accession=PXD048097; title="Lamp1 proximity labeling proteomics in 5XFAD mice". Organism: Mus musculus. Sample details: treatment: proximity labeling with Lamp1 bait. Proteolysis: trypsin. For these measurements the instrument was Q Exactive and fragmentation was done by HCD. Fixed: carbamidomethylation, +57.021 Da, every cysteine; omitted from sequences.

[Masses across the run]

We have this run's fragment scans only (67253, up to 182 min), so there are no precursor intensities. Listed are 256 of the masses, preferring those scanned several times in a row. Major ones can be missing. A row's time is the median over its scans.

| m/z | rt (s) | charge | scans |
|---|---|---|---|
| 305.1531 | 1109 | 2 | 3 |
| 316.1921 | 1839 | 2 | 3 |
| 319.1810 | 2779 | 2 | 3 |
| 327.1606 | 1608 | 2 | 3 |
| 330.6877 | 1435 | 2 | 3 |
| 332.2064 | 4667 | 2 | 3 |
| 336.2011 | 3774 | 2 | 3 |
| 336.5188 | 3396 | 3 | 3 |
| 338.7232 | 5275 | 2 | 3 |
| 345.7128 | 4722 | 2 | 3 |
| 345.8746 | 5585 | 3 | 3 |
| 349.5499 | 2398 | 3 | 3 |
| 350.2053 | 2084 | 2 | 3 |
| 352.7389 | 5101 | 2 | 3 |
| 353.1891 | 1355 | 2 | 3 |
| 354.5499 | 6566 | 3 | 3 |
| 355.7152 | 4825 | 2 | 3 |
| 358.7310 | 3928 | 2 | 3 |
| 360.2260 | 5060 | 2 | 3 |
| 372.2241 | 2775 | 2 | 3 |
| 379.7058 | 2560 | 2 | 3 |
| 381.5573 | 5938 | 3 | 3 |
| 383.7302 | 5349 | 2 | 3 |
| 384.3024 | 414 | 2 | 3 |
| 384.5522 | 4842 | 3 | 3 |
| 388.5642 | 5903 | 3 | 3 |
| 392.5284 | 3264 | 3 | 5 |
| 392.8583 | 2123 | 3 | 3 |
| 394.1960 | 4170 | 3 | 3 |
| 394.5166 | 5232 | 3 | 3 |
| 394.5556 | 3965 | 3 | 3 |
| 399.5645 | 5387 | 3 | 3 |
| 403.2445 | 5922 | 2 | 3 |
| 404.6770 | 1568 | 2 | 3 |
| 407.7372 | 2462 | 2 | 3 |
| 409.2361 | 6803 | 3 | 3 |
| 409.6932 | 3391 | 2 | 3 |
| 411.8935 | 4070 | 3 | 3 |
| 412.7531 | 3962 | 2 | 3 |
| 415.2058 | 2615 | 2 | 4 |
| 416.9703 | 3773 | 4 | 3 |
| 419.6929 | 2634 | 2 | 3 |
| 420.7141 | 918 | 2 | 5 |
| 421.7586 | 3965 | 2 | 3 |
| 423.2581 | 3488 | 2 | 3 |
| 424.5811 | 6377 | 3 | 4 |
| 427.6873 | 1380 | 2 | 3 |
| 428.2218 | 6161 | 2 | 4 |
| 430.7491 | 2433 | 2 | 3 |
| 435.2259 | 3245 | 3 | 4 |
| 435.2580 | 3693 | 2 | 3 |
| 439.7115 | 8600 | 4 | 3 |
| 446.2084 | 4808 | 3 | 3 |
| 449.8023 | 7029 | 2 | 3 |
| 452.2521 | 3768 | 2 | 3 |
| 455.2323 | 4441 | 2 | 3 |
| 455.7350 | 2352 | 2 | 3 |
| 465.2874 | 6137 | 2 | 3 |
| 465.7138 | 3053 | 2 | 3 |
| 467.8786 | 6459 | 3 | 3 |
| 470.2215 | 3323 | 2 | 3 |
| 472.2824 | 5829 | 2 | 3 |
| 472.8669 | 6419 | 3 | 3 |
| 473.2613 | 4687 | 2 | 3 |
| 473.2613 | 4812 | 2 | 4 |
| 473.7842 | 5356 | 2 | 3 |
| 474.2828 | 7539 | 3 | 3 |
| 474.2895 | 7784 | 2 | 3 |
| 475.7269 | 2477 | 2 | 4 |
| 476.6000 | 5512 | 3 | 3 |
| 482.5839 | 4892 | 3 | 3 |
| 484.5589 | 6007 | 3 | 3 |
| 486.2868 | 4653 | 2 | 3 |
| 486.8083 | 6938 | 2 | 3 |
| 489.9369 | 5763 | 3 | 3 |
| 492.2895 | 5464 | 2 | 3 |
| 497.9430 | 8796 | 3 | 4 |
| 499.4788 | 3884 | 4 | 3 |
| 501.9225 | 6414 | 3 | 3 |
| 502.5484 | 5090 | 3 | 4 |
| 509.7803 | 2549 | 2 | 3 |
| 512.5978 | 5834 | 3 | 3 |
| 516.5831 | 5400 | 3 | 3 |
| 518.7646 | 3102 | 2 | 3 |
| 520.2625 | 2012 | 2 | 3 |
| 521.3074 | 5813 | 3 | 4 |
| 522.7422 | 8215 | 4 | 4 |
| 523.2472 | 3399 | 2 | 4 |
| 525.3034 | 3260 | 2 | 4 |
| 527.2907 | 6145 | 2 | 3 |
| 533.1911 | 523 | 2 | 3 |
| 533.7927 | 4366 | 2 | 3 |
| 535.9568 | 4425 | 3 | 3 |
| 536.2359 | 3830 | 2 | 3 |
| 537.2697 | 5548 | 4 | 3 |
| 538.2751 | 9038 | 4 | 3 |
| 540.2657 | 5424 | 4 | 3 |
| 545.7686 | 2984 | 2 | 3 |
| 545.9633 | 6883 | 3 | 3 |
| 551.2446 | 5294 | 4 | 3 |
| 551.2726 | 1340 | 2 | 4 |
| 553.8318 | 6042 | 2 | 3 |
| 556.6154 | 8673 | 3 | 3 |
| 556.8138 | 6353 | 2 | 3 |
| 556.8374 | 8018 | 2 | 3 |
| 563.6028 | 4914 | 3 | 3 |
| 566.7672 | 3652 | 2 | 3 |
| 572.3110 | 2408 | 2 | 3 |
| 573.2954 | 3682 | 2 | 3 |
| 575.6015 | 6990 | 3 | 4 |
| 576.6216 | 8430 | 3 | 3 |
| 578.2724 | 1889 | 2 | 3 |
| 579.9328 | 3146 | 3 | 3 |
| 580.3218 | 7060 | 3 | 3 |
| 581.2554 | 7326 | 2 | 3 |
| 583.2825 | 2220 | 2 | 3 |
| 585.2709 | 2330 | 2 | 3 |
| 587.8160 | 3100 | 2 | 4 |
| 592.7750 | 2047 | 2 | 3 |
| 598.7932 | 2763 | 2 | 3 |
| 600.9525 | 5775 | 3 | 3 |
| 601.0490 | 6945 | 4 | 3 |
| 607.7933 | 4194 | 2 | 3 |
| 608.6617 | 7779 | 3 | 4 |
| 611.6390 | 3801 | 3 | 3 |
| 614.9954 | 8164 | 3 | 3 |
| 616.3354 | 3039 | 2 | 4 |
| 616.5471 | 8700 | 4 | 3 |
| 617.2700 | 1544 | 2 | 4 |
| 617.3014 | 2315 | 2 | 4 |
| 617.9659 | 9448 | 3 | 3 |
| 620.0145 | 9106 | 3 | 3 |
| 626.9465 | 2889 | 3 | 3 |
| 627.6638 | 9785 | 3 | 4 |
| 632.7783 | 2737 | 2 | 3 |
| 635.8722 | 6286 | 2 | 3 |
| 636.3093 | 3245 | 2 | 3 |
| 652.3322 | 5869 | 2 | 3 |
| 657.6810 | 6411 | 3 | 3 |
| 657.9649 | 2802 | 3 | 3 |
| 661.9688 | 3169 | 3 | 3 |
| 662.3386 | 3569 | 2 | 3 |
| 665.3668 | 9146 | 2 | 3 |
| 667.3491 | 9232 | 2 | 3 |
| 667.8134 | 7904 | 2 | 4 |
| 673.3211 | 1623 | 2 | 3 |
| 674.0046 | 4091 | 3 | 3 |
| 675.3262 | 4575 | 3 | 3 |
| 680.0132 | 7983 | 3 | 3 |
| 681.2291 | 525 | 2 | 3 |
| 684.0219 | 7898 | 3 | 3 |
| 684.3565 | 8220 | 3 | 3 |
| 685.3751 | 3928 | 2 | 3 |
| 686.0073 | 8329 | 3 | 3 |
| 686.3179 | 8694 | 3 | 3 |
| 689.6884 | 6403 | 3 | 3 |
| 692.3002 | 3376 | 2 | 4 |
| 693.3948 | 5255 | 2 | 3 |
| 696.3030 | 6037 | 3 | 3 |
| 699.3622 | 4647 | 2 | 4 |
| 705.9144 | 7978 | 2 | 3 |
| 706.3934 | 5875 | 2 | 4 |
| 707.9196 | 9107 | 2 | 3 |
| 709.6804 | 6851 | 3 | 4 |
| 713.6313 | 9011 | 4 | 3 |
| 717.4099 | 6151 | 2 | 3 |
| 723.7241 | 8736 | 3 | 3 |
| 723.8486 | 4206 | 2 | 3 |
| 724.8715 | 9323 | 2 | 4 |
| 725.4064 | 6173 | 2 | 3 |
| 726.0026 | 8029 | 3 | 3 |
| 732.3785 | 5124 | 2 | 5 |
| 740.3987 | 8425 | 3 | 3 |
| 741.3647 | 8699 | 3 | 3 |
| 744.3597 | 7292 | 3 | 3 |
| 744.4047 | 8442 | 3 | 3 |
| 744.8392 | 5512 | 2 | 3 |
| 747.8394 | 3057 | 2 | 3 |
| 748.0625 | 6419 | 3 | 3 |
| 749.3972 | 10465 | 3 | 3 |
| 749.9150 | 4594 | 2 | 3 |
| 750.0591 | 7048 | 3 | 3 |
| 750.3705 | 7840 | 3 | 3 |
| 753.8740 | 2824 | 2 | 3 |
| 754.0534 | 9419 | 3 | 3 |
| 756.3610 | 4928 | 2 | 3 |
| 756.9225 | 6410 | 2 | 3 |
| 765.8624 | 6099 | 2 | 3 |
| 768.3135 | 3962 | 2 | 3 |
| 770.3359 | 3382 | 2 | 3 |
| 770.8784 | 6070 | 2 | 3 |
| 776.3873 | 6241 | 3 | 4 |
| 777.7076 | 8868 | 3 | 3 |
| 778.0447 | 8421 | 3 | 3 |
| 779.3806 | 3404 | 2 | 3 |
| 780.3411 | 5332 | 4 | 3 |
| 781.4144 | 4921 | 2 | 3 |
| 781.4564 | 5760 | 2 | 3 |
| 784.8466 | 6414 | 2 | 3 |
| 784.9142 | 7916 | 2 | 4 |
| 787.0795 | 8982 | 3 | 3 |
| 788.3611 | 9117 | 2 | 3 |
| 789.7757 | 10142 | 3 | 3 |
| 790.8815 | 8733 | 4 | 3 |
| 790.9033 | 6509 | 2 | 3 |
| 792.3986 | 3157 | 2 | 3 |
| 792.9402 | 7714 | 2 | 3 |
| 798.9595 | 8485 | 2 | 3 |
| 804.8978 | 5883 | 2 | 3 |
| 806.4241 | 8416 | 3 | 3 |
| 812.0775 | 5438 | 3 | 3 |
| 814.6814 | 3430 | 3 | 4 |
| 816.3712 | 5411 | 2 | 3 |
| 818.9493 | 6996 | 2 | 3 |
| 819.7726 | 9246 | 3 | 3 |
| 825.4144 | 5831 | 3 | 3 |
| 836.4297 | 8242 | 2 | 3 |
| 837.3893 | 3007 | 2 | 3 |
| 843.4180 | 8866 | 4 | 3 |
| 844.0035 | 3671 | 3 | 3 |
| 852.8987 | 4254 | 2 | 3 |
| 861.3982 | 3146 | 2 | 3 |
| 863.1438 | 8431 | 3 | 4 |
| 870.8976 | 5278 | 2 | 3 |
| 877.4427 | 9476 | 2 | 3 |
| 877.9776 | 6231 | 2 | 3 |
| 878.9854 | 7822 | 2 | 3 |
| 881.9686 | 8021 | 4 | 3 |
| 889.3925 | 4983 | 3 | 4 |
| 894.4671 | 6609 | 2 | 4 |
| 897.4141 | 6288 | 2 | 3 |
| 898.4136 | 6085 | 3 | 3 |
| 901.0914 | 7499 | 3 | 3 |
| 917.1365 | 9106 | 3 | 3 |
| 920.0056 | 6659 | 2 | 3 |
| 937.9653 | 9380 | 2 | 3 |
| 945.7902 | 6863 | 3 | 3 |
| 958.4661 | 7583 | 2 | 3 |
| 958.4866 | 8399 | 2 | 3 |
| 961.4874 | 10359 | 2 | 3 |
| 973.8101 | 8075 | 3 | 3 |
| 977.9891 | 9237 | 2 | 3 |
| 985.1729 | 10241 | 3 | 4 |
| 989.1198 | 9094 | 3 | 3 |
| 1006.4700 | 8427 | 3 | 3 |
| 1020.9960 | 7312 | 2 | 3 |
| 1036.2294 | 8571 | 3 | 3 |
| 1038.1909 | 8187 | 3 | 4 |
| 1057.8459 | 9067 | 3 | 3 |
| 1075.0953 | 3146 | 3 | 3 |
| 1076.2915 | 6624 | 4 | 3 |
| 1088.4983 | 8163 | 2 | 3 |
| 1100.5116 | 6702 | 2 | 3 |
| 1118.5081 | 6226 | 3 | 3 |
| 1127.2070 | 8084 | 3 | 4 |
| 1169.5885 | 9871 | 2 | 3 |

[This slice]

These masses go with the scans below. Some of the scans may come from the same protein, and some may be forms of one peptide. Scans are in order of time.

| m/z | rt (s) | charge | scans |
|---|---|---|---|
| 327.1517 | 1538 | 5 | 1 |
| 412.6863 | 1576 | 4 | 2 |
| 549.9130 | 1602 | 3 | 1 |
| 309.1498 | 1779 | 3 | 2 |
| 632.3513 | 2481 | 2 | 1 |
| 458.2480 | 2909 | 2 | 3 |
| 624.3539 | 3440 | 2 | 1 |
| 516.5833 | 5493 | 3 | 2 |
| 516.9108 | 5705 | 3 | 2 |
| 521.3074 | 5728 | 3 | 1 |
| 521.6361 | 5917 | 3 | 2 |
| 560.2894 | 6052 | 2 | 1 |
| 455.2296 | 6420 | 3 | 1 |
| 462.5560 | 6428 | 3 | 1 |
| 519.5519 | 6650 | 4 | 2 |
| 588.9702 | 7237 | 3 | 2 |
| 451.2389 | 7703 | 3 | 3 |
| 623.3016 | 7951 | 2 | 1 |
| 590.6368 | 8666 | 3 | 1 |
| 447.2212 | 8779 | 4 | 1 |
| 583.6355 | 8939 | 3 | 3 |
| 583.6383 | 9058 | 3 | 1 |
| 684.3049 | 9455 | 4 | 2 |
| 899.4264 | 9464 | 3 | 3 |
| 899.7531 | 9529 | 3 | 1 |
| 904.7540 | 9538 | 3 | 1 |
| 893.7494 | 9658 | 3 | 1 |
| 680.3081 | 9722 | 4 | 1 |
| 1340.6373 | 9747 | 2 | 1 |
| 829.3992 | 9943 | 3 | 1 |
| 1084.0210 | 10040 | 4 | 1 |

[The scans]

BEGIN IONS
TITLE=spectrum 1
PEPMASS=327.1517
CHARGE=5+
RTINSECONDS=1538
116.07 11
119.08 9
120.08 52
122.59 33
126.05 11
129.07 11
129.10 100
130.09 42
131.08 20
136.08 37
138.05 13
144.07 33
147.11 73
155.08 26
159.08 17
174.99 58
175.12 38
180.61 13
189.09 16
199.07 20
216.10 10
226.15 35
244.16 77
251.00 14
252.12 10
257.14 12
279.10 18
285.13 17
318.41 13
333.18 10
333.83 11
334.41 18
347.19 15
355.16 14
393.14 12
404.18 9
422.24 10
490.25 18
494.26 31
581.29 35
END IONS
Candidates:
* DTQAM(+15.99)KEM(+15.99)HFHPK: 90%
From: Pyruvate carboxylase, mitochondrial (Pc, Q05920)
Explained peaks: 129.10 = y1-H2O, 244.16 = y2, 147.11 = y1, 120.08 = imm(F), 130.09 = y1-NH3, 226.15 = y2-H2O, 122.59 = y2(2+), 199.07 = b2-H2O, 189.09 = a2, 333.18 = y5(2+)

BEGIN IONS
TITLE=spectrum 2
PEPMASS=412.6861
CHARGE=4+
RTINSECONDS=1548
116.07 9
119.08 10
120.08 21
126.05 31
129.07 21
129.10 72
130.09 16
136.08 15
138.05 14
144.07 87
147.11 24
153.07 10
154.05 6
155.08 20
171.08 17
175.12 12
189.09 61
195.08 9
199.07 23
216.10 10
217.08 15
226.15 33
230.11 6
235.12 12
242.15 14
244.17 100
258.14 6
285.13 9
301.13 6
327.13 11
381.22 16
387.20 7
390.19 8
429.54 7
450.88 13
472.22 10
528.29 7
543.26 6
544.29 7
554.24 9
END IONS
Candidates:
* DTQAM(+15.99)KEM(+31.99)HFHPK: 85%
From: Pyruvate carboxylase, mitochondrial (Pc, Q05920)
Explained peaks: 244.17 = y2, 129.10 = y1-H2O, 189.09 = a2, 226.15 = y2-H2O, 147.11 = y1, 199.07 = b2-H2O, 120.08 = imm(F), 381.22 = y3, 130.09 = y1-NH3, 217.08 = b2, 327.13 = b3-H2O, 528.29 = y4, 543.26 = y8(2+)

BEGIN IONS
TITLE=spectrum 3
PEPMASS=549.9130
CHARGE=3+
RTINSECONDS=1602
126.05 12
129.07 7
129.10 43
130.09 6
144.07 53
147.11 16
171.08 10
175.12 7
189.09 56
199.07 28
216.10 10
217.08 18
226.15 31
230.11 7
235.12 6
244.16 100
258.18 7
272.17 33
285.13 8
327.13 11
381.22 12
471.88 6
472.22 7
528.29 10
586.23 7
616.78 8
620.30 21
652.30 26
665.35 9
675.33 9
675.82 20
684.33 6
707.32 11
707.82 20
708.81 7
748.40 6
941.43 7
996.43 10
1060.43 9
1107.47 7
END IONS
The same neutral mass as scan 2, in a different charge state. A modification may sit on another residue here, which would move the fragments between the two sites. Recurring here: scan 2's b2, y1, y2, y3 and y4.
Candidates:
* DTQAM(+31.99)KEM(+15.99)HFHPK: 90%
From: Pyruvate carboxylase, mitochondrial (Pc, Q05920)
Explained peaks: 244.16 = y2, 189.09 = a2, 129.10 = y1-H2O, 226.15 = y2-H2O, 199.07 = b2-H2O, 652.30 = y10(2+), 620.30 = y10-CH4SO(2+), 707.82 = y11-NH3(2+), 217.08 = b2, 147.11 = y1, 381.22 = y3, 707.32 = y11-H2O(2+), 327.13 = b3-H2O, 528.29 = y4, 665.35 = y5, 616.78 = y9(2+), 285.13 = int HF, 230.11 = int TQ, 941.43 = y7, 130.09 = y1-NH3, 235.12 = int HP

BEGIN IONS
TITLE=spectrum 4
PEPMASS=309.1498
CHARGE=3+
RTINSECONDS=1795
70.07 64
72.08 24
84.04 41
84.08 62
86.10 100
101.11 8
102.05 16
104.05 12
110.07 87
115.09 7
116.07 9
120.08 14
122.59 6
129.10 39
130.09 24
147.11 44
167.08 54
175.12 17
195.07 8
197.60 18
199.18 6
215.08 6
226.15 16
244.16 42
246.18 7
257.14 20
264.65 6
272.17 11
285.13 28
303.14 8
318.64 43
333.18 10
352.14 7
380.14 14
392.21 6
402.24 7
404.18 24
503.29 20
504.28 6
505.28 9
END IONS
Relative to scan 1, the neutral mass is about 706.29 Da lighter. Recurring here: that scan's y1, y2, y2(2+) and y5(2+).
Candidates:
* EMHFHPK: 99%
From: Pyruvate carboxylase, mitochondrial (Pc, Q05920)
Explained peaks: 110.07 = imm(H), 70.07 = imm(P), 84.08 = imm(K-NH3), 147.11 = y1, 244.16 = y2, 84.04 = imm(E-H2O), 129.10 = y1-H2O, 130.09 = y1-NH3, 102.05 = a1, 226.15 = y2-H2O, 380.14 = b3-H2O, 120.08 = imm(F), 104.05 = imm(M), 333.18 = y5(2+), 101.11 = imm(K), 303.14 = parent-H2O(3+), 122.59 = y2(2+), 264.65 = y4(2+)

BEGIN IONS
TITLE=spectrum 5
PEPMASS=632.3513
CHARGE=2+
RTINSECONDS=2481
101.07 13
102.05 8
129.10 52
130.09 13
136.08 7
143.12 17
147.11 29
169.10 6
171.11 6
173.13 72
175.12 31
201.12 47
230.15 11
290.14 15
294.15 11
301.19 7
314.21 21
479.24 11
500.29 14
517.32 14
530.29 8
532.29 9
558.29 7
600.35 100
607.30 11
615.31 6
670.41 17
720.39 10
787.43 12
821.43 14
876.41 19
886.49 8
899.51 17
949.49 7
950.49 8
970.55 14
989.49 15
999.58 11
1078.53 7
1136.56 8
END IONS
Candidates:
* SILVK(+14.02)DTQAM(+15.99)K: 70%
* SILVKD(+14.02)TQAM(+15.99)K: 15%
From: Pyruvate carboxylase, mitochondrial (Pc, Q05920)
Explained peaks under the best match: 600.35 = parent-CH4SO(2+), 173.13 = a2, 129.10 = y1-H2O, 201.12 = b2, 147.11 = y1, 314.21 = b3, 899.51 = b8, 670.41 = b6, 500.29 = y9-CH4SO(2+), 970.55 = b9, 130.09 = y1-NH3, 101.07 = imm(Q), 230.15 = y2-CH4SO, 999.58 = y9-CH4SO, 294.15 = y2, 532.29 = y9(2+), 950.49 = y8, 886.49 = y8-CH4SO, 530.29 = y5-CH4SO, 301.19 = y3-CH4SO

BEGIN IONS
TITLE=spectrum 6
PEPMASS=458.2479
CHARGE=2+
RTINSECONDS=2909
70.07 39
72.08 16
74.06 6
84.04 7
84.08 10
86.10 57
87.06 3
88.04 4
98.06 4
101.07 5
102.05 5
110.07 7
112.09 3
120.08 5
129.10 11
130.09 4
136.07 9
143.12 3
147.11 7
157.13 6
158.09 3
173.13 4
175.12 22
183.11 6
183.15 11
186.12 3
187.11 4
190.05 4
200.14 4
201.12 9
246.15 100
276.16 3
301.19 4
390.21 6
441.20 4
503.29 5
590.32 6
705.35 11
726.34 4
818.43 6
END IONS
Candidates:
* PLDSLNTR: 99%
From: Pyruvate carboxylase, mitochondrial (Pc, Q05920)
Explained peaks: 86.10 = imm(L/I), 70.07 = imm(P), 175.12 = y1, 183.15 = a2, 705.35 = y6, 818.43 = y7, 74.06 = imm(T), 390.21 = y3, 590.32 = y5, 503.29 = y4, 88.04 = imm(D), 112.09 = imm(R-NH3), 158.09 = y1-NH3, 87.06 = imm(N), 276.16 = y2

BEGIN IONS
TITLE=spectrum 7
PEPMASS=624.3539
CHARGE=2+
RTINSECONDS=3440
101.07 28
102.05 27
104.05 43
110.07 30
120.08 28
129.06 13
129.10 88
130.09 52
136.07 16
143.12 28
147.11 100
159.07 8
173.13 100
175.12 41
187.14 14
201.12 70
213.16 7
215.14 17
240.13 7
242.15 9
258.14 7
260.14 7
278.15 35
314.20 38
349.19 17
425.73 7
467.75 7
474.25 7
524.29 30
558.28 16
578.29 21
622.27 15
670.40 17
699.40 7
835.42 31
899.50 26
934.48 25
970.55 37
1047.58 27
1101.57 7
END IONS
Candidates:
* SILVK(+14.02)DTQAMK: 75%
* SILVKD(+14.02)TQAMK: 15%
From: Pyruvate carboxylase, mitochondrial (Pc, Q05920)
Explained peaks under the best match: 173.13 = a2, 147.11 = y1, 129.10 = y1-H2O, 201.12 = b2, 130.09 = y1-NH3, 104.05 = imm(M), 314.20 = b3, 970.55 = b9, 278.15 = y2, 835.42 = y7, 524.29 = y9(2+), 101.07 = imm(Q), 1047.58 = y9, 899.50 = b8, 934.48 = y8, 578.29 = y5, 670.40 = b6, 349.19 = y3, 467.75 = y8(2+), 260.14 = y2-H2O, 1101.57 = b10, 213.16 = int LV, 258.14 = int K(+14.02)D

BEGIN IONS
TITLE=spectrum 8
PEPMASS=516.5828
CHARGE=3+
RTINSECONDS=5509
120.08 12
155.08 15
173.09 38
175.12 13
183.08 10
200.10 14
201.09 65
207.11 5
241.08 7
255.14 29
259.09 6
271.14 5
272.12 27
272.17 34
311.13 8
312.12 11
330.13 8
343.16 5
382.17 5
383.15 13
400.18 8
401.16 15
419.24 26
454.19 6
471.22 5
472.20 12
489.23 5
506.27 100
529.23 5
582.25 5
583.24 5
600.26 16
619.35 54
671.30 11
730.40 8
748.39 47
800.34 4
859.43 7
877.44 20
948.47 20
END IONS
Candidates:
* AEAEAQAEELSFPR: 99%
From: Pyruvate carboxylase, mitochondrial (Pc, Q05920)
Explained peaks: 506.27 = y4, 201.09 = b2, 619.35 = y5, 748.39 = y6, 173.09 = a2, 272.17 = y2, 255.14 = y2-NH3, 272.12 = b3, 419.24 = y3, 877.44 = y7, 948.47 = y8, 600.26 = b6, 401.16 = b4, 200.10 = int AQ, 175.12 = y1, 383.15 = b4-H2O, 472.20 = b5, 120.08 = imm(F), 671.30 = b7, 312.12 = int EAE-H2O, 183.08 = b2-H2O, 400.18 = int AEAQ, 330.13 = int EAE, 241.08 = int EE-H2O, 859.43 = y7-H2O, 259.09 = int EE, 454.19 = b5-H2O, 271.14 = int AQA, 583.24 = b6-NH3, 582.25 = b6-H2O, 800.34 = b8

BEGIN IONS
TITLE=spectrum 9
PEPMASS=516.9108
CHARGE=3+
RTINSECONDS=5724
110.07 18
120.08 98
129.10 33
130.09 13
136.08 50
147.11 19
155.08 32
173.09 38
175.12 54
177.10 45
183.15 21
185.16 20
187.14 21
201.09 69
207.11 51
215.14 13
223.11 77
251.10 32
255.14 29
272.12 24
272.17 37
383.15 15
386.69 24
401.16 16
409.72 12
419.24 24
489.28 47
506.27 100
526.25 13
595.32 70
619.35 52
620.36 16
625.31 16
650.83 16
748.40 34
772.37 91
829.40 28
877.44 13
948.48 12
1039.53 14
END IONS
Relative to scan 8, the neutral mass is about 0.98 Da heavier. The peaks in common include scan 8's y1, y2, y3, y4, y5, y6, y7 and y8.
Candidates:
* AEAEAQ(+0.98)AEELSFPR: 90%
* AEAEAQAEELSFPR picked at isotope +1: 5%
From: Pyruvate carboxylase, mitochondrial (Pc, Q05920)
Explained peaks under the best match: 506.27 = y4, 120.08 = imm(F), 201.09 = b2, 175.12 = y1, 619.35 = y5, 173.09 = a2, 272.17 = y2, 748.40 = y6, 255.14 = y2-NH3, 272.12 = b3, 419.24 = y3, 401.16 = b4, 383.15 = b4-H2O, 877.44 = y7, 948.48 = y8

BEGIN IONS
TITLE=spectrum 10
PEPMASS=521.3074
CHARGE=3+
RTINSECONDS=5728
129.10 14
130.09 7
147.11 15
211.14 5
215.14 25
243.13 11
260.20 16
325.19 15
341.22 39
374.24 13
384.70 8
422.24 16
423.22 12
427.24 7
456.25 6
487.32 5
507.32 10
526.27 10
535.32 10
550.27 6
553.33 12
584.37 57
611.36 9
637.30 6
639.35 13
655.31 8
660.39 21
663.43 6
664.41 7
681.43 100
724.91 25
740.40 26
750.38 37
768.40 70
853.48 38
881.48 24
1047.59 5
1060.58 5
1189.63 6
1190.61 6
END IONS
Candidates:
* IEGRPGASLPPLNLK: 99%
From: Pyruvate carboxylase, mitochondrial (Pc, Q05920)
Explained peaks: 681.43 = y6, 768.40 = b8, 584.37 = y5, 341.22 = y6(2+), 853.48 = a9, 750.38 = b8-H2O, 740.40 = a8, 724.91 = y14(2+), 215.14 = a2, 881.48 = b9, 660.39 = y13(2+), 422.24 = int PPLN, 260.20 = y2, 147.11 = y1, 325.19 = int PLN, 129.10 = y1-H2O, 374.24 = y3, 243.13 = b2, 535.32 = int PPLNL, 384.70 = b8(2+), 130.09 = y1-NH3, 456.25 = b4, 487.32 = y4, 211.14 = int LP

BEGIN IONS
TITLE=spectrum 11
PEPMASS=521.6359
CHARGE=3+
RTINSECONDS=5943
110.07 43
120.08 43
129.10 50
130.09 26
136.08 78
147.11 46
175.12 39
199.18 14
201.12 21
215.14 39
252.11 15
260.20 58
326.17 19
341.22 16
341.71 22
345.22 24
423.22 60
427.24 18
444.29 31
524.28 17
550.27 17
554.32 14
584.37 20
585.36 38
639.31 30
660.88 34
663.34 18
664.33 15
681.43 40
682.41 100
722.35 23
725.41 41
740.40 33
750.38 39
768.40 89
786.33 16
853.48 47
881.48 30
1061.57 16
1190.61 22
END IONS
Compared with scan 10, this peptide measures about 0.99 Da heavier. The peaks in common include scan 10's b8, b9, y1 and y2. Moved by the same mass, divided by the ion's charge: that scan's y5 to 585.36, y6 to 682.41, y6(2+) to 341.71, y13(2+) to 660.88, y14(2+) to 725.41.
Candidates:
* IEGRPGASLPPLN(+0.98)LK: 95%
From: Pyruvate carboxylase, mitochondrial (Pc, Q05920)
Explained peaks: 682.41 = y6, 768.40 = b8, 423.22 = int PPLN(+0.98), 260.20 = y2, 129.10 = y1-H2O, 853.48 = a9, 147.11 = y1, 725.41 = y14(2+), 750.38 = b8-H2O, 215.14 = a2, 585.36 = y5, 660.88 = y13(2+), 740.40 = a8, 881.48 = b9, 130.09 = y1-NH3, 341.71 = y6(2+), 201.12 = int SL, 326.17 = int PLN(+0.98), 554.32 = y11(2+)

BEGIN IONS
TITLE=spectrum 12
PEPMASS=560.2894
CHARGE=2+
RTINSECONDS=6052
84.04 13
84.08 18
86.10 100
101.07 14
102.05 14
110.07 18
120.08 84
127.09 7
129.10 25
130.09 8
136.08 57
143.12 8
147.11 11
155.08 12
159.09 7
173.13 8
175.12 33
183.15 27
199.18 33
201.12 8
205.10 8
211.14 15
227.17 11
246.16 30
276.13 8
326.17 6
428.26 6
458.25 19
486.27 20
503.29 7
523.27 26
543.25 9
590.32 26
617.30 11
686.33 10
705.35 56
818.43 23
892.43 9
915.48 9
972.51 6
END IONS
Compared with scan 6, this peptide measures about 204.08 Da heavier. The peaks in common include that scan's y1, y4, y5, y6 and y7.
Candidates:
* FGPLDSLNTR: 99%
From: Pyruvate carboxylase, mitochondrial (Pc, Q05920)
Explained peaks: 86.10 = imm(L/I), 120.08 = imm(F), 705.35 = y6, 175.12 = y1, 183.15 = int PL-CO, 590.32 = y5, 818.43 = y7, 486.27 = y4-NH3, 458.25 = y8(2+), 211.14 = int PL, 155.08 = int GP, 915.48 = y8, 173.13 = int SL-CO, 201.12 = int SL, 205.10 = b2, 503.29 = y4, 127.09 = int GP-CO, 972.51 = y9, 326.17 = int PLD

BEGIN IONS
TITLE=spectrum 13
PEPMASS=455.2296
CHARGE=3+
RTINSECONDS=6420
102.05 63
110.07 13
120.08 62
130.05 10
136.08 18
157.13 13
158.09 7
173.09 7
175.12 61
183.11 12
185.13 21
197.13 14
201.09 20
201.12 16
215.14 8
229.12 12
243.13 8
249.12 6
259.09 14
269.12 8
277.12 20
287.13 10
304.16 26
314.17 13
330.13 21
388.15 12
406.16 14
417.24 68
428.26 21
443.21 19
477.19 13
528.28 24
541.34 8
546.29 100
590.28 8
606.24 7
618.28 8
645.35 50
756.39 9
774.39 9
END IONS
Candidates:
* IAEEFEVELER: 99%
From: Pyruvate carboxylase, mitochondrial (Pc, Q05920)
Explained peaks: 546.29 = y4, 417.24 = y3, 102.05 = imm(E), 120.08 = imm(F), 175.12 = y1, 645.35 = y5, 304.16 = y2, 528.28 = y4-H2O, 185.13 = b2, 330.13 = int AEE, 277.12 = int EF, 201.09 = int AE, 443.21 = b4, 201.12 = int EV-CO, 406.16 = int EEF, 314.17 = b3, 477.19 = int AEEF, 157.13 = a2, 229.12 = int EV, 388.15 = int EEF-H2O, 287.13 = y2-NH3, 774.39 = y6, 756.39 = y6-H2O, 215.14 = int EL-CO, 243.13 = int EL, 590.28 = b5, 158.09 = y1-NH3, 173.09 = int AE-CO, 249.12 = int EF-CO

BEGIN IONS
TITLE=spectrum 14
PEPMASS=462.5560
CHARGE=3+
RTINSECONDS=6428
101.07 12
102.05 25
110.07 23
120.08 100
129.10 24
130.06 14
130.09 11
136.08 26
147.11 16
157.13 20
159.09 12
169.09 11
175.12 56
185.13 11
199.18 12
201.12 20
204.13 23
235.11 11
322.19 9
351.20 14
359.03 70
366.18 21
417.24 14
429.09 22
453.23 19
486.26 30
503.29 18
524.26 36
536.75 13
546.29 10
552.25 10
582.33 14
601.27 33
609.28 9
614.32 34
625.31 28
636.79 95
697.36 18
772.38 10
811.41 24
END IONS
Relative to scan 13, the neutral mass is about 21.98 Da heavier. Recurring here: scan 13's b2, y1, y3 and y4.
Candidates:
* IAEEFEVELER, carrying a sodium ion in place of a proton (+21.982 Da) at an undetermined site: 90%
From: Pyruvate carboxylase, mitochondrial (Pc, Q05920)
Explained peaks: 120.08 = imm(F), 636.79 = y10(2+), 175.12 = y1, 601.27 = y9(2+), 102.05 = imm(E), 157.13 = a2, 417.24 = y3, 536.75 = y8(2+), 185.13 = b2, 546.29 = y4

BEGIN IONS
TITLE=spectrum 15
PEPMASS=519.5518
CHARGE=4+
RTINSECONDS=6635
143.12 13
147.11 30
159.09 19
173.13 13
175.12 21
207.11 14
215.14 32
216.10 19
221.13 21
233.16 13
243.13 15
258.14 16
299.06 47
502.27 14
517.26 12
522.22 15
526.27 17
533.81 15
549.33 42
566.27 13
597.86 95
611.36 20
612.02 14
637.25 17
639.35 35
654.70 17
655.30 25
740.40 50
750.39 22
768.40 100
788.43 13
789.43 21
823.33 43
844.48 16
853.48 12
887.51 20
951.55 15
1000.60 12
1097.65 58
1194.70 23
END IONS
Candidates:
* IEGRPGASLPPLNLK(+14.02)ELEK: 30%
* IEGRPGASLPPLNLKE(+14.02)LEK: 5%
From: Pyruvate carboxylase, mitochondrial (Pc, Q05920), if the peptide is right
Explained peaks under the best match: 768.40 = b8, 597.86 = y10(2+), 1097.65 = y9, 740.40 = a8, 549.33 = y9(2+), 215.14 = a2, 147.11 = y1, 1194.70 = y10, 750.39 = b8-H2O, 887.51 = y7, 216.10 = int GAS, 654.70 = y18(3+), 258.14 = y2-H2O, 243.13 = b2, 1000.60 = y8

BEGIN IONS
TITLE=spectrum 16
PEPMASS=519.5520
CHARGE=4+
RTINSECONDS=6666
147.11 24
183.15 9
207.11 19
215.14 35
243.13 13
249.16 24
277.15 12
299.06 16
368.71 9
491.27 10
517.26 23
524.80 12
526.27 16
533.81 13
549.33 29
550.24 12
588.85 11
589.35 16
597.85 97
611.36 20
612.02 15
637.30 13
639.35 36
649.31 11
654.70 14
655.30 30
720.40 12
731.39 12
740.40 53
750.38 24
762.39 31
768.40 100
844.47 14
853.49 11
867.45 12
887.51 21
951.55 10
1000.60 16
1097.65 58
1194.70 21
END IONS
Compared with scan 10, this peptide measures about 513.28 Da heavier. Recurring here: scan 10's b2, b8 and y1. Moved by the same mass, divided by the ion's charge: scan 10's y3 to 887.51 (y7 here), y4 to 1000.60 (y8 here), y5 to 1097.65 (y9 here), y6 to 1194.70 (y10 here), y6(2+) to 597.85 (y10(2+) here).
Candidates:
* IEGRPGASLPPLNLK(+14.02)ELEK: 60%
* IEGRPGASLPPLNLKE(+14.02)LEK: 10%
* IEGRPGASLPPLNLKELE(+14.02)K: 10%
From: Pyruvate carboxylase, mitochondrial (Pc, Q05920)
Explained peaks under the best match: 768.40 = b8, 597.85 = y10(2+), 1097.65 = y9, 740.40 = a8, 215.14 = a2, 549.33 = y9(2+), 147.11 = y1, 750.38 = b8-H2O, 1194.70 = y10, 887.51 = y7, 1000.60 = y8, 654.70 = y18(3+), 243.13 = b2, 588.85 = y10-H2O(2+)

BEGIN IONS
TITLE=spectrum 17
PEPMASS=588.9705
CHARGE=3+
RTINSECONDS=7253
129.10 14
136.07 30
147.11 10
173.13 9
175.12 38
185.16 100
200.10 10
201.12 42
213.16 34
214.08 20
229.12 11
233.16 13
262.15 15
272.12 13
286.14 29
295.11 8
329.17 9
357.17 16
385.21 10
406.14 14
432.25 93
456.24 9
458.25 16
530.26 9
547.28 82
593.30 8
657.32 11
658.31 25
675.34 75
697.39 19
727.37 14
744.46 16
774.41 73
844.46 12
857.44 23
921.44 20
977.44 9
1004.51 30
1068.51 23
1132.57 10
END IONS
Candidates:
* IVGDLAQFM(+15.99)VQN(+0.98)GLSR: 99%
From: Pyruvate carboxylase, mitochondrial (Pc, Q05920)
Explained peaks: 185.16 = a2, 432.25 = y4, 547.28 = y5, 675.34 = y6, 774.41 = y7, 201.12 = int LS, 175.12 = y1, 213.16 = b2, 1004.51 = y9-CH4SO, 286.14 = int GDL, 658.31 = y6-NH3, 857.44 = y8-CH4SO, 1068.51 = y9, 921.44 = y8, 697.39 = b7, 357.17 = int GDLA, 262.15 = y2, 272.12 = int VGD, 844.46 = b8, 229.12 = int DL, 657.32 = y6-H2O, 200.10 = int AQ, 385.21 = b4, 1132.57 = y10-CH4SO, 173.13 = int LS-CO, 530.26 = y5-NH3, 295.11 = int FM(+15.99)

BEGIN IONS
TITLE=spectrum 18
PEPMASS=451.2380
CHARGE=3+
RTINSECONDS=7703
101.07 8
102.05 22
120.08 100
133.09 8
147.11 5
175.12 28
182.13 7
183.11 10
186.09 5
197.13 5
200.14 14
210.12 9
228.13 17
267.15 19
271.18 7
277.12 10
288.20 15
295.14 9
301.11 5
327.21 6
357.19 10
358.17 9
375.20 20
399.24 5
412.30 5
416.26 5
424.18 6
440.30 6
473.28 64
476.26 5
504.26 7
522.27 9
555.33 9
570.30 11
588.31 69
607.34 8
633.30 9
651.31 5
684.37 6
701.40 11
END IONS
Candidates:
* QVFFELN(+0.98)GQLR: 99%
From: Pyruvate carboxylase, mitochondrial (Pc, Q05920)
Explained peaks: 120.08 = imm(F), 588.31 = y5, 473.28 = y4, 175.12 = y1, 102.05 = imm(E), 375.20 = b3, 267.15 = int FF-CO, 228.13 = b2, 288.20 = y2, 200.14 = a2, 701.40 = y6, 277.12 = int FE, 357.19 = b3-H2O, 522.27 = b4, 295.14 = int FF, 633.30 = b5-H2O, 210.12 = b2-H2O, 358.17 = b3-NH3, 101.07 = a1, 504.26 = b4-H2O, 271.18 = y2-NH3, 424.18 = int FFE, 684.37 = y6-NH3, 301.11 = int N(+0.98)GQ, 651.31 = b5, 416.26 = y3, 399.24 = y3-NH3, 186.09 = int GQ

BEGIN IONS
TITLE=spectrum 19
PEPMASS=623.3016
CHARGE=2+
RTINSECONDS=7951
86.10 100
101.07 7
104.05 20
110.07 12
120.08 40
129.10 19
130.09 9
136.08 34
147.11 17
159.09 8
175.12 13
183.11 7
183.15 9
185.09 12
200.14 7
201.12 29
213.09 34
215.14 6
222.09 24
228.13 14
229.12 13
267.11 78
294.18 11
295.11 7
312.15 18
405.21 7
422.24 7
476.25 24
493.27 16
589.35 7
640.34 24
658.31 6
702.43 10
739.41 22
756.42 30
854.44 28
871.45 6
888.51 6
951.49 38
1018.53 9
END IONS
Candidates:
* MYPDVFAQFK: 99%
From: Pyruvate carboxylase, mitochondrial (Pc, Q05920)
Explained peaks: 267.11 = a2, 120.08 = imm(F), 951.49 = y8, 213.09 = int PD, 136.08 = imm(Y), 854.44 = y7, 640.34 = y5, 476.25 = y8(2+), 739.41 = y6, 104.05 = imm(M), 129.10 = y1-H2O, 312.15 = int PDV, 147.11 = y1, 493.27 = y4, 185.09 = int PD-CO, 294.18 = y2, 130.09 = y1-NH3, 422.24 = y3, 101.07 = imm(Q), 295.11 = b2, 405.21 = y3-NH3

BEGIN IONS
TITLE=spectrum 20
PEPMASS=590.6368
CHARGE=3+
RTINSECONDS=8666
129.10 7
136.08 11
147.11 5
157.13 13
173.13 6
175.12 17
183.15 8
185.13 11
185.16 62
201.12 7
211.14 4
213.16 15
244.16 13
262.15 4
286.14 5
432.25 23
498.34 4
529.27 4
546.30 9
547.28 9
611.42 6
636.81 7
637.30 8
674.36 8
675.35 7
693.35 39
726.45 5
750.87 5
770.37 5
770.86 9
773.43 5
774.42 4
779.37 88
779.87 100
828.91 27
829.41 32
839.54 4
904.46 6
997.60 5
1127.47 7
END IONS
Candidates: not identified

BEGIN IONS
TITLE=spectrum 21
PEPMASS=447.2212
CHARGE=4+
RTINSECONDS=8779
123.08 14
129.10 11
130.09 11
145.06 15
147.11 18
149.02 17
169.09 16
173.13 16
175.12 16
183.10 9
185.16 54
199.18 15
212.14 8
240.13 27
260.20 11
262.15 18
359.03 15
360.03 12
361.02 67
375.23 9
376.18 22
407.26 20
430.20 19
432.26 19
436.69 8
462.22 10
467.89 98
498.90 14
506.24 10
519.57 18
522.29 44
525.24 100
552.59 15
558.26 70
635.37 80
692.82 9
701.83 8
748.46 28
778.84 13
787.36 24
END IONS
Candidates:
* IVGDLAQFMVQNGLSR, carrying a calcium ion in place of two protons (+37.947 Da) at an undetermined site: 40%
From: Pyruvate carboxylase, mitochondrial (Pc, Q05920), if the peptide is right
Explained peaks: 185.16 = a2, 787.36 = y14(2+), 432.26 = y4, 262.15 = y2, 175.12 = y1, 778.84 = y14-NH3(2+), 375.23 = y3

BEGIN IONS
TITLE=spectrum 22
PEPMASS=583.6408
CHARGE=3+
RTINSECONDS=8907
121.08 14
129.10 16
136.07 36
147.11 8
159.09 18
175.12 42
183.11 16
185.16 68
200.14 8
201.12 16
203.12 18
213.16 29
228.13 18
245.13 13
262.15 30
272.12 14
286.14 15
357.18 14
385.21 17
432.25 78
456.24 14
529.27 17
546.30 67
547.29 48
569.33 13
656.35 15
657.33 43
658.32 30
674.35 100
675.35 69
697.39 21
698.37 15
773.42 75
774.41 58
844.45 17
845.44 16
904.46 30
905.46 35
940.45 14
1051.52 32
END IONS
Candidates:
* IVGDLAQFMVQNGLSR picked at isotope +1: 75%
* IVGDLAQ(+0.98)FMVQNGLSR: 10%
From: Pyruvate carboxylase, mitochondrial (Pc, Q05920)
Explained peaks under the best match: 674.35 = y6, 432.25 = y4, 773.42 = y7, 185.16 = a2, 546.30 = y5, 657.33 = y6-NH3, 175.12 = y1, 905.46 = y8 13C, 1051.52 = y9, 904.46 = y8, 262.15 = y2, 213.16 = b2, 697.39 = b7, 228.13 = int VQ, 385.21 = b4, 844.45 = b8, 529.27 = y5-NH3, 201.12 = int LS, 183.11 = int LS-H2O, 286.14 = int GDL, 656.35 = y6-H2O, 272.12 = int VGD, 357.18 = int GDLA, 245.13 = y2-NH3, 569.33 = b6, 200.14 = int VQ-CO

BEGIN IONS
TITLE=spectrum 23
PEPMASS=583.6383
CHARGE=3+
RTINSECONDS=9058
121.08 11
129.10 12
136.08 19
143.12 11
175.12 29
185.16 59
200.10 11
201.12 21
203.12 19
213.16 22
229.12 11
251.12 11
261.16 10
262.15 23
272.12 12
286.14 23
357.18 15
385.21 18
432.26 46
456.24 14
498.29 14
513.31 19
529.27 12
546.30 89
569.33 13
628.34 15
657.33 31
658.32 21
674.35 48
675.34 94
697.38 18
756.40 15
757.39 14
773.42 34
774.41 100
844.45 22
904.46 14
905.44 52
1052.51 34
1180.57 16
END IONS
Compared with scan 17, this peptide measures about 16.00 Da lighter. Recurring here: that scan's b4, b7, b8, y1, y2, y4, y6 and y7. Moved by the same mass: that scan's y8 to 905.44, y9 to 1052.51.
Candidates:
* IVGDLAQFMVQ(+0.98)NGLSR: 90%
* IVGDLAQFMVQN(+0.98)GLSR: 5%
From: Pyruvate carboxylase, mitochondrial (Pc, Q05920)
Explained peaks under the best match: 774.41 = y7, 675.34 = y6, 546.30 = y5, 185.16 = a2, 905.44 = y8, 432.26 = y4, 1052.51 = y9, 657.33 = y6-H2O, 175.12 = y1, 286.14 = int GDL, 262.15 = y2, 844.45 = b8, 213.16 = b2, 658.32 = y6-NH3, 201.12 = int LS, 385.21 = b4, 697.38 = b7, 1180.57 = y10, 756.40 = y7-H2O, 357.18 = int GDLA, 498.29 = b5, 569.33 = b6, 272.12 = int VGD, 529.27 = y5-NH3, 200.10 = int AQ, 229.12 = int DL

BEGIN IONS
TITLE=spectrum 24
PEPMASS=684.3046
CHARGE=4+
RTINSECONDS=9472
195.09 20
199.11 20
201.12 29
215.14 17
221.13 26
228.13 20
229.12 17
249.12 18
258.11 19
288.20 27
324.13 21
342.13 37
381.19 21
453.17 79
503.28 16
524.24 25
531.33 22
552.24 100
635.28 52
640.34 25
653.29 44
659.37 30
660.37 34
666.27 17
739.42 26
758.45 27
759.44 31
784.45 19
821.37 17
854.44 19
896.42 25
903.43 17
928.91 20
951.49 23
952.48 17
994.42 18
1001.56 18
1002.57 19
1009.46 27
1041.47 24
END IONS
Candidates: no reliable match

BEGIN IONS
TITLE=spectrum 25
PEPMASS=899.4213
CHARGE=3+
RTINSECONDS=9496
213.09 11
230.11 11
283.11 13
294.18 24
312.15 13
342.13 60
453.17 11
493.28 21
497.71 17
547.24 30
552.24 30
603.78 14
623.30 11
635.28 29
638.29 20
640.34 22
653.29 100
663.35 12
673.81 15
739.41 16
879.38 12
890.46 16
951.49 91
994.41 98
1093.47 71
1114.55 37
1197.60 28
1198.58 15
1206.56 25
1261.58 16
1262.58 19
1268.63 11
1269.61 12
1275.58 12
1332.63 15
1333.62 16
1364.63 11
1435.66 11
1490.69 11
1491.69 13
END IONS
Compared with scan 19, this peptide measures about 1450.65 Da heavier. Recurring here: that scan's y2, y4, y5, y6 and y8.
Candidates:
* HGEEVTPEDVLSAAM(+15.99)YPDVFAQFK: 99%
From: Pyruvate carboxylase, mitochondrial (Pc, Q05920)
Explained peaks: 653.29 = b6, 994.41 = b9, 951.49 = y8, 1093.47 = b10, 342.13 = int PED, 1114.55 = y9, 552.24 = b5, 547.24 = b10(2+), 635.28 = b6-H2O, 1197.60 = y10-CH4SO, 1206.56 = b11, 294.18 = y2, 640.34 = y5, 493.28 = y4, 638.29 = b12-H2O(2+), 1262.58 = y10 13C, 497.71 = b9(2+), 739.41 = y6, 1333.62 = y11 13C, 1261.58 = y10, 1332.63 = y11, 673.81 = b13-H2O(2+), 603.78 = b11(2+), 1491.69 = y13 13C, 312.15 = int PDV, 879.38 = b8, 1275.58 = b23(2+), 1364.63 = b13, 213.09 = int PD, 1435.66 = b14, 453.17 = b4, 230.11 = int SAA, 1490.69 = y13, 1268.63 = y11-CH4SO

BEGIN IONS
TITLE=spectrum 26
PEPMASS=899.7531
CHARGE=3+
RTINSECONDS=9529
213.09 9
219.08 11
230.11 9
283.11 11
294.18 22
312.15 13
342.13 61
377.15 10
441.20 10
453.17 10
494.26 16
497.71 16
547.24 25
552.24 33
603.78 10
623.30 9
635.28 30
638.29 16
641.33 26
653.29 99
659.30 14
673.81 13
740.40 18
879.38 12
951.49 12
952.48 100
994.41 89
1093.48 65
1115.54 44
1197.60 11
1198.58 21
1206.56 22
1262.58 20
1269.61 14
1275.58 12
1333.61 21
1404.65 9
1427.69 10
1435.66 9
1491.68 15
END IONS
Against scan 25, the neutral mass is about 1.00 Da heavier. Shared peaks include that scan's b9, b9(2+), b10, b10(2+), b11, b11(2+), b14 and y2. Shifted by that mass: scan 25's y4 to 494.26, y5 to 641.33, y6 to 740.40, y8 to 952.48, y9 to 1115.54.
Candidates:
* HGEEVTPEDVLSAAM(+15.99)YPDVFAQ(+0.98)FK: 98%
From: Pyruvate carboxylase, mitochondrial (Pc, Q05920)
Explained peaks: 952.48 = y8, 653.29 = b6, 994.41 = b9, 1093.48 = b10, 342.13 = int PED, 1115.54 = y9, 552.24 = b5, 635.28 = b6-H2O, 641.33 = y5, 547.24 = b10(2+), 294.18 = y2, 1206.56 = b11, 1333.61 = y11, 1198.58 = y10-CH4SO, 1262.58 = y10, 740.40 = y6, 494.26 = y4, 497.71 = b9(2+), 638.29 = b12-H2O(2+), 1491.68 = y13, 1269.61 = y11-CH4SO, 659.30 = int PDVFAQ(+0.98), 312.15 = int PDV, 673.81 = b13-H2O(2+), 879.38 = b8, 1275.58 = b12-H2O, 219.08 = int AM(+15.99), 1427.69 = y13-CH4SO, 453.17 = b4, 603.78 = b11(2+), 377.15 = int SAAM(+15.99), 441.20 = int PEDV, 230.11 = int SAA, 213.09 = int PD, 1435.66 = b14, 1404.65 = y12

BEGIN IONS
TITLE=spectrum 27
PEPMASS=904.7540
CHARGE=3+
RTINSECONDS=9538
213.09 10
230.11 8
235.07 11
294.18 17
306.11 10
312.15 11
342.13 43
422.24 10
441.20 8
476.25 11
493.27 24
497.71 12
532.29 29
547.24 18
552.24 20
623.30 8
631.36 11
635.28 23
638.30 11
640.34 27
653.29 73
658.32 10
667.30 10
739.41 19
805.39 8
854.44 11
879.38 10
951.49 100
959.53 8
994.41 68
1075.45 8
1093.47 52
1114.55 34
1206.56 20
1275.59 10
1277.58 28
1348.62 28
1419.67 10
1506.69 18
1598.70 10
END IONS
Compared with scan 25, this peptide measures about 16.00 Da heavier. The peaks in common include that scan's b10(2+), b11, y2, y4, y5, y6, y8 and y9. Moved by the same mass: that scan's y10 to 1277.58, y11 to 1348.62, y13 to 1506.69.
Candidates:
* HGEEVTPEDVLSAAM(+31.99)YPDVFAQFK: 90%
From: Pyruvate carboxylase, mitochondrial (Pc, Q05920)
Explained peaks: 951.49 = y8, 653.29 = b6, 994.41 = b9, 1093.47 = b10, 342.13 = int PED, 1114.55 = y9, 1277.58 = y10, 1348.62 = y11, 640.34 = y5, 493.27 = y4, 635.28 = b6-H2O, 552.24 = b5, 1206.56 = b11, 739.41 = y6, 547.24 = b10(2+), 1506.69 = y13, 294.18 = y2, 497.71 = b9(2+), 476.25 = y8(2+), 638.30 = b12-H2O(2+), 312.15 = int PDV, 854.44 = y7, 235.07 = int AM(+31.99), 306.11 = int AAM(+31.99), 1419.67 = y12, 213.09 = int PD, 658.32 = int PDVFAQ, 422.24 = y3, 1598.70 = b15, 879.38 = b8, 1275.59 = b12-H2O, 230.11 = int SAA, 441.20 = int PEDV

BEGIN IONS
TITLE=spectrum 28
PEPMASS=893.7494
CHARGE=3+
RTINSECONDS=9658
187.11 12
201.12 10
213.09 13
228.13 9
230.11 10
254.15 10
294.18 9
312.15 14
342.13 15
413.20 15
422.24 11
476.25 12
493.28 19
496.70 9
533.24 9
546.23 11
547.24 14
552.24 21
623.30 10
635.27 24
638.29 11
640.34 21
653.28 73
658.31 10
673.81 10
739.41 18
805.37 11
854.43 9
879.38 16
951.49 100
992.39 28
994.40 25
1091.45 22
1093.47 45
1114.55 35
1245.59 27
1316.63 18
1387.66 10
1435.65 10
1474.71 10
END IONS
Candidates: unknown

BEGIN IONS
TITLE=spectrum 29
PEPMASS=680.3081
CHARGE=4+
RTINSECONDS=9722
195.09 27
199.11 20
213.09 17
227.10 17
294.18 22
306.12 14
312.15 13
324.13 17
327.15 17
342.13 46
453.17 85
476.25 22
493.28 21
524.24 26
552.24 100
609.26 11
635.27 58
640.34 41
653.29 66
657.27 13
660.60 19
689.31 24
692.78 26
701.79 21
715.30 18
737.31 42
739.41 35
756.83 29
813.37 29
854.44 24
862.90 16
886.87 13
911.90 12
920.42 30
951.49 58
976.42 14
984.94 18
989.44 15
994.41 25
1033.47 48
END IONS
Candidates: not identified

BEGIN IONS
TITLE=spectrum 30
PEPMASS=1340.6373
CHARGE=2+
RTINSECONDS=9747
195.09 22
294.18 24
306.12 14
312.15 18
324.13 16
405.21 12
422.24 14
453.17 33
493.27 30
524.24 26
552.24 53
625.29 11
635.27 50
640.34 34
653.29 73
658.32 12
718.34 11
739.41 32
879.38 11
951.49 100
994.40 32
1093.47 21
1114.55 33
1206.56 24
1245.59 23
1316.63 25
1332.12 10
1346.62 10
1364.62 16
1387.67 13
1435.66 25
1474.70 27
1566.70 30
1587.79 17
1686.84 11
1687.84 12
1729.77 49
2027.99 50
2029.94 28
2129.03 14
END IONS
Relative to scan 25, this peptide measures about 15.98 Da lighter. Shared peaks include that scan's b13, b14, y2, y4, y5, y6, y8 and y9. Moved by the same mass: scan 25's y10 to 1245.59, y11 to 1316.63, y13 to 1474.70.
Candidates:
* HGEEVTPEDVLSAAMYPDVFAQFK: 99%
From: Pyruvate carboxylase, mitochondrial (Pc, Q05920)
Explained peaks: 951.49 = y8, 653.29 = b6, 552.24 = b5, 2027.99 = y18, 635.27 = b6-H2O, 1729.77 = b16, 640.34 = y5, 1114.55 = y9, 453.17 = b4, 994.40 = b9, 739.41 = y6, 493.27 = y4, 1566.70 = b15, 1474.70 = y13, 524.24 = a5, 1435.66 = b14, 1316.63 = y11, 1206.56 = b11, 294.18 = y2, 1245.59 = y10, 195.09 = b2, 1093.47 = b10, 312.15 = int PDV, 1587.79 = y14, 1364.62 = b13, 324.13 = b3, 422.24 = y3, 2129.03 = y19, 306.12 = b3-H2O, 1387.67 = y12, 405.21 = y3-NH3, 1687.84 = y15 13C, 658.32 = int PDVFAQ, 625.29 = a6, 879.38 = b8, 718.34 = b14(2+), 1686.84 = y15, 1346.62 = b13-H2O, 1332.12 = parent-NH3(2+)

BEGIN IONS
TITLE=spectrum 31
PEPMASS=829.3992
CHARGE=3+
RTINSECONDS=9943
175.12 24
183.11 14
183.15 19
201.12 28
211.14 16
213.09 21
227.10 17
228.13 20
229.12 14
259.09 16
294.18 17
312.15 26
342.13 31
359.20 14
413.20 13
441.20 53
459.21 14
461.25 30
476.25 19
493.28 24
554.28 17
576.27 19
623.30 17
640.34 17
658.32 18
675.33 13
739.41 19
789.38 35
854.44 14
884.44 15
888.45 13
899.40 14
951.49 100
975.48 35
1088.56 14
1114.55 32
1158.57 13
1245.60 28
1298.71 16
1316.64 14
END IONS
Against scan 30, the neutral mass is about 194.08 Da lighter. The peaks in common include that scan's y2, y4, y5, y6, y8, y9, y10 and y11. Moved by the same mass: scan 30's b4 to 259.09 (b2 here), b10 to 899.40 (b8 here).
Candidates:
* EEVTPEDVLSAAMYPDVFAQFK: 99%
From: Pyruvate carboxylase, mitochondrial (Pc, Q05920)
Explained peaks: 951.49 = y8, 441.20 = b4-H2O, 1114.55 = y9, 342.13 = int PED, 201.12 = int VT, 1245.60 = y10, 312.15 = int PDV, 493.28 = y4, 213.09 = int PD, 739.41 = y6, 476.25 = y8(2+), 658.32 = int PDVFAQ, 640.34 = y5, 623.30 = y10(2+), 554.28 = int PEDVL, 227.10 = int PE, 294.18 = y2, 259.09 = b2, 183.11 = int VT-H2O, 1316.64 = y11, 229.12 = int EV, 854.44 = y7, 899.40 = b8, 459.21 = b4

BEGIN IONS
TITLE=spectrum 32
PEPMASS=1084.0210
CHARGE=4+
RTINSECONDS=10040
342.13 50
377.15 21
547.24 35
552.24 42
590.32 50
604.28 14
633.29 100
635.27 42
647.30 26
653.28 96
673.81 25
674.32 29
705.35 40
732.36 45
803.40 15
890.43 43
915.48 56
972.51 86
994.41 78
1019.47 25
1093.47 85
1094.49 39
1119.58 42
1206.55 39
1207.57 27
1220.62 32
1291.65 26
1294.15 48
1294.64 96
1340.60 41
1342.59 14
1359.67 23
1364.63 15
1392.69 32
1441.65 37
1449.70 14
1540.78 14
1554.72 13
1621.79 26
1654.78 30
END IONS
Candidates:
* HGEEVTPEDVLSAAM(+15.99)YPDVFAQFKDFTATFGPLDSLNTR picked at isotope +1: 85%
From: Pyruvate carboxylase, mitochondrial (Pc, Q05920)
Explained peaks: 653.28 = b6, 972.51 = y9, 1093.47 = b10, 994.41 = b9, 915.48 = y8, 342.13 = int PED, 590.32 = y5, 1294.15 = y23(2+), 635.27 = b6-H2O, 1119.58 = y10, 552.24 = b5, 705.35 = y6, 1206.55 = b11, 547.24 = b10(2+), 1220.62 = y11, 1392.69 = y13, 1654.78 = y15, 674.32 = b13-H2O(2+) 13C, 647.30 = b12(2+), 1291.65 = y12, 673.81 = b13-H2O(2+), 1364.63 = b13, 1554.72 = y28-H2O(2+)

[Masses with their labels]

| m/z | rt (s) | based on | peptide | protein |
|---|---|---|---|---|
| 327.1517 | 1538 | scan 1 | DTQAM(+15.99)KEM(+15.99)HFHPK | Pc |
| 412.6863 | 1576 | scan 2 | DTQAM(+15.99)KEM(+31.99)HFHPK | Pc |
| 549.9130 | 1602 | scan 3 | DTQAM(+31.99)KEM(+15.99)HFHPK | Pc |
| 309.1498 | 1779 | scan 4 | EMHFHPK | Pc |
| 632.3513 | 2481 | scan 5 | SILVK(+14.02)DTQAM(+15.99)K (site uncertain) | Pc |
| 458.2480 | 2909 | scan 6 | PLDSLNTR | Pc |
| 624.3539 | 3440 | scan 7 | SILVK(+14.02)DTQAMK (site uncertain) | Pc |
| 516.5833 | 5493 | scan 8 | AEAEAQAEELSFPR | Pc |
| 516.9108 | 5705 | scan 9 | AEAEAQ(+0.98)AEELSFPR | Pc |
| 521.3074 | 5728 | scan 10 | IEGRPGASLPPLNLK | Pc |
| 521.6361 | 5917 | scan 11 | IEGRPGASLPPLN(+0.98)LK | Pc |
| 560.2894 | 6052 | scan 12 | FGPLDSLNTR | Pc |
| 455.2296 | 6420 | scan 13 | IAEEFEVELER | Pc |
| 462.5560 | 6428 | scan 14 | IAEEFEVELER, carrying a sodium ion in place of a proton (+21.982 Da) at an undetermined site | Pc |
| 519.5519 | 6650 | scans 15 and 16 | IEGRPGASLPPLNLK(+14.02)ELEK (site uncertain) | Pc |
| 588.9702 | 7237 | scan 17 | IVGDLAQFM(+15.99)VQN(+0.98)GLSR | Pc |
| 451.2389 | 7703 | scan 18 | QVFFELN(+0.98)GQLR | Pc |
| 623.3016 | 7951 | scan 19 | MYPDVFAQFK | Pc |
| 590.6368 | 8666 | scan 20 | unassigned | - |
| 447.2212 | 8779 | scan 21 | IVGDLAQFMVQNGLSR with a calcium ion in place of two protons (+37.947 Da); the site is not settled (only a guess) | Pc, if the peptide is right |
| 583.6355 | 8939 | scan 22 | IVGDLAQFMVQNGLSR picked at isotope +1 (uncertain) | Pc |
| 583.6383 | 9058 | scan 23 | IVGDLAQFMVQ(+0.98)NGLSR (site uncertain) | Pc |
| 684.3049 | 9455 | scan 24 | unassigned | - |
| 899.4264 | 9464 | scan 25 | HGEEVTPEDVLSAAM(+15.99)YPDVFAQFK | Pc |
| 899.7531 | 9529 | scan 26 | HGEEVTPEDVLSAAM(+15.99)YPDVFAQ(+0.98)FK | Pc |
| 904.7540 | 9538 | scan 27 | HGEEVTPEDVLSAAM(+31.99)YPDVFAQFK | Pc |
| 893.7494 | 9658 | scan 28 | unassigned | - |
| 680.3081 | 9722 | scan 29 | unassigned | - |
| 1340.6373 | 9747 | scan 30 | HGEEVTPEDVLSAAMYPDVFAQFK | Pc |
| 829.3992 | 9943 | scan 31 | EEVTPEDVLSAAMYPDVFAQFK | Pc |
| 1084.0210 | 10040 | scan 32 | HGEEVTPEDVLSAAM(+15.99)YPDVFAQFKDFTATFGPLDSLNTR picked at isotope +1 | Pc |

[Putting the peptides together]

- Scans 1, 2, 3, 4, 5, 6, 7, 8, 9, 10, 11, 12, 13, 14, 16, 17, 18, 19, 22, 23, 25, 26, 27, 30, 31 and 32: 15 peptides of Pyruvate carboxylase, mitochondrial (Pc, Q05920). These scans cover residues 913-942, 974-992, 998-1036, 1044-1054 and 1075-1103 of its 1178 residues. Scans 15 and 21 may belong here too.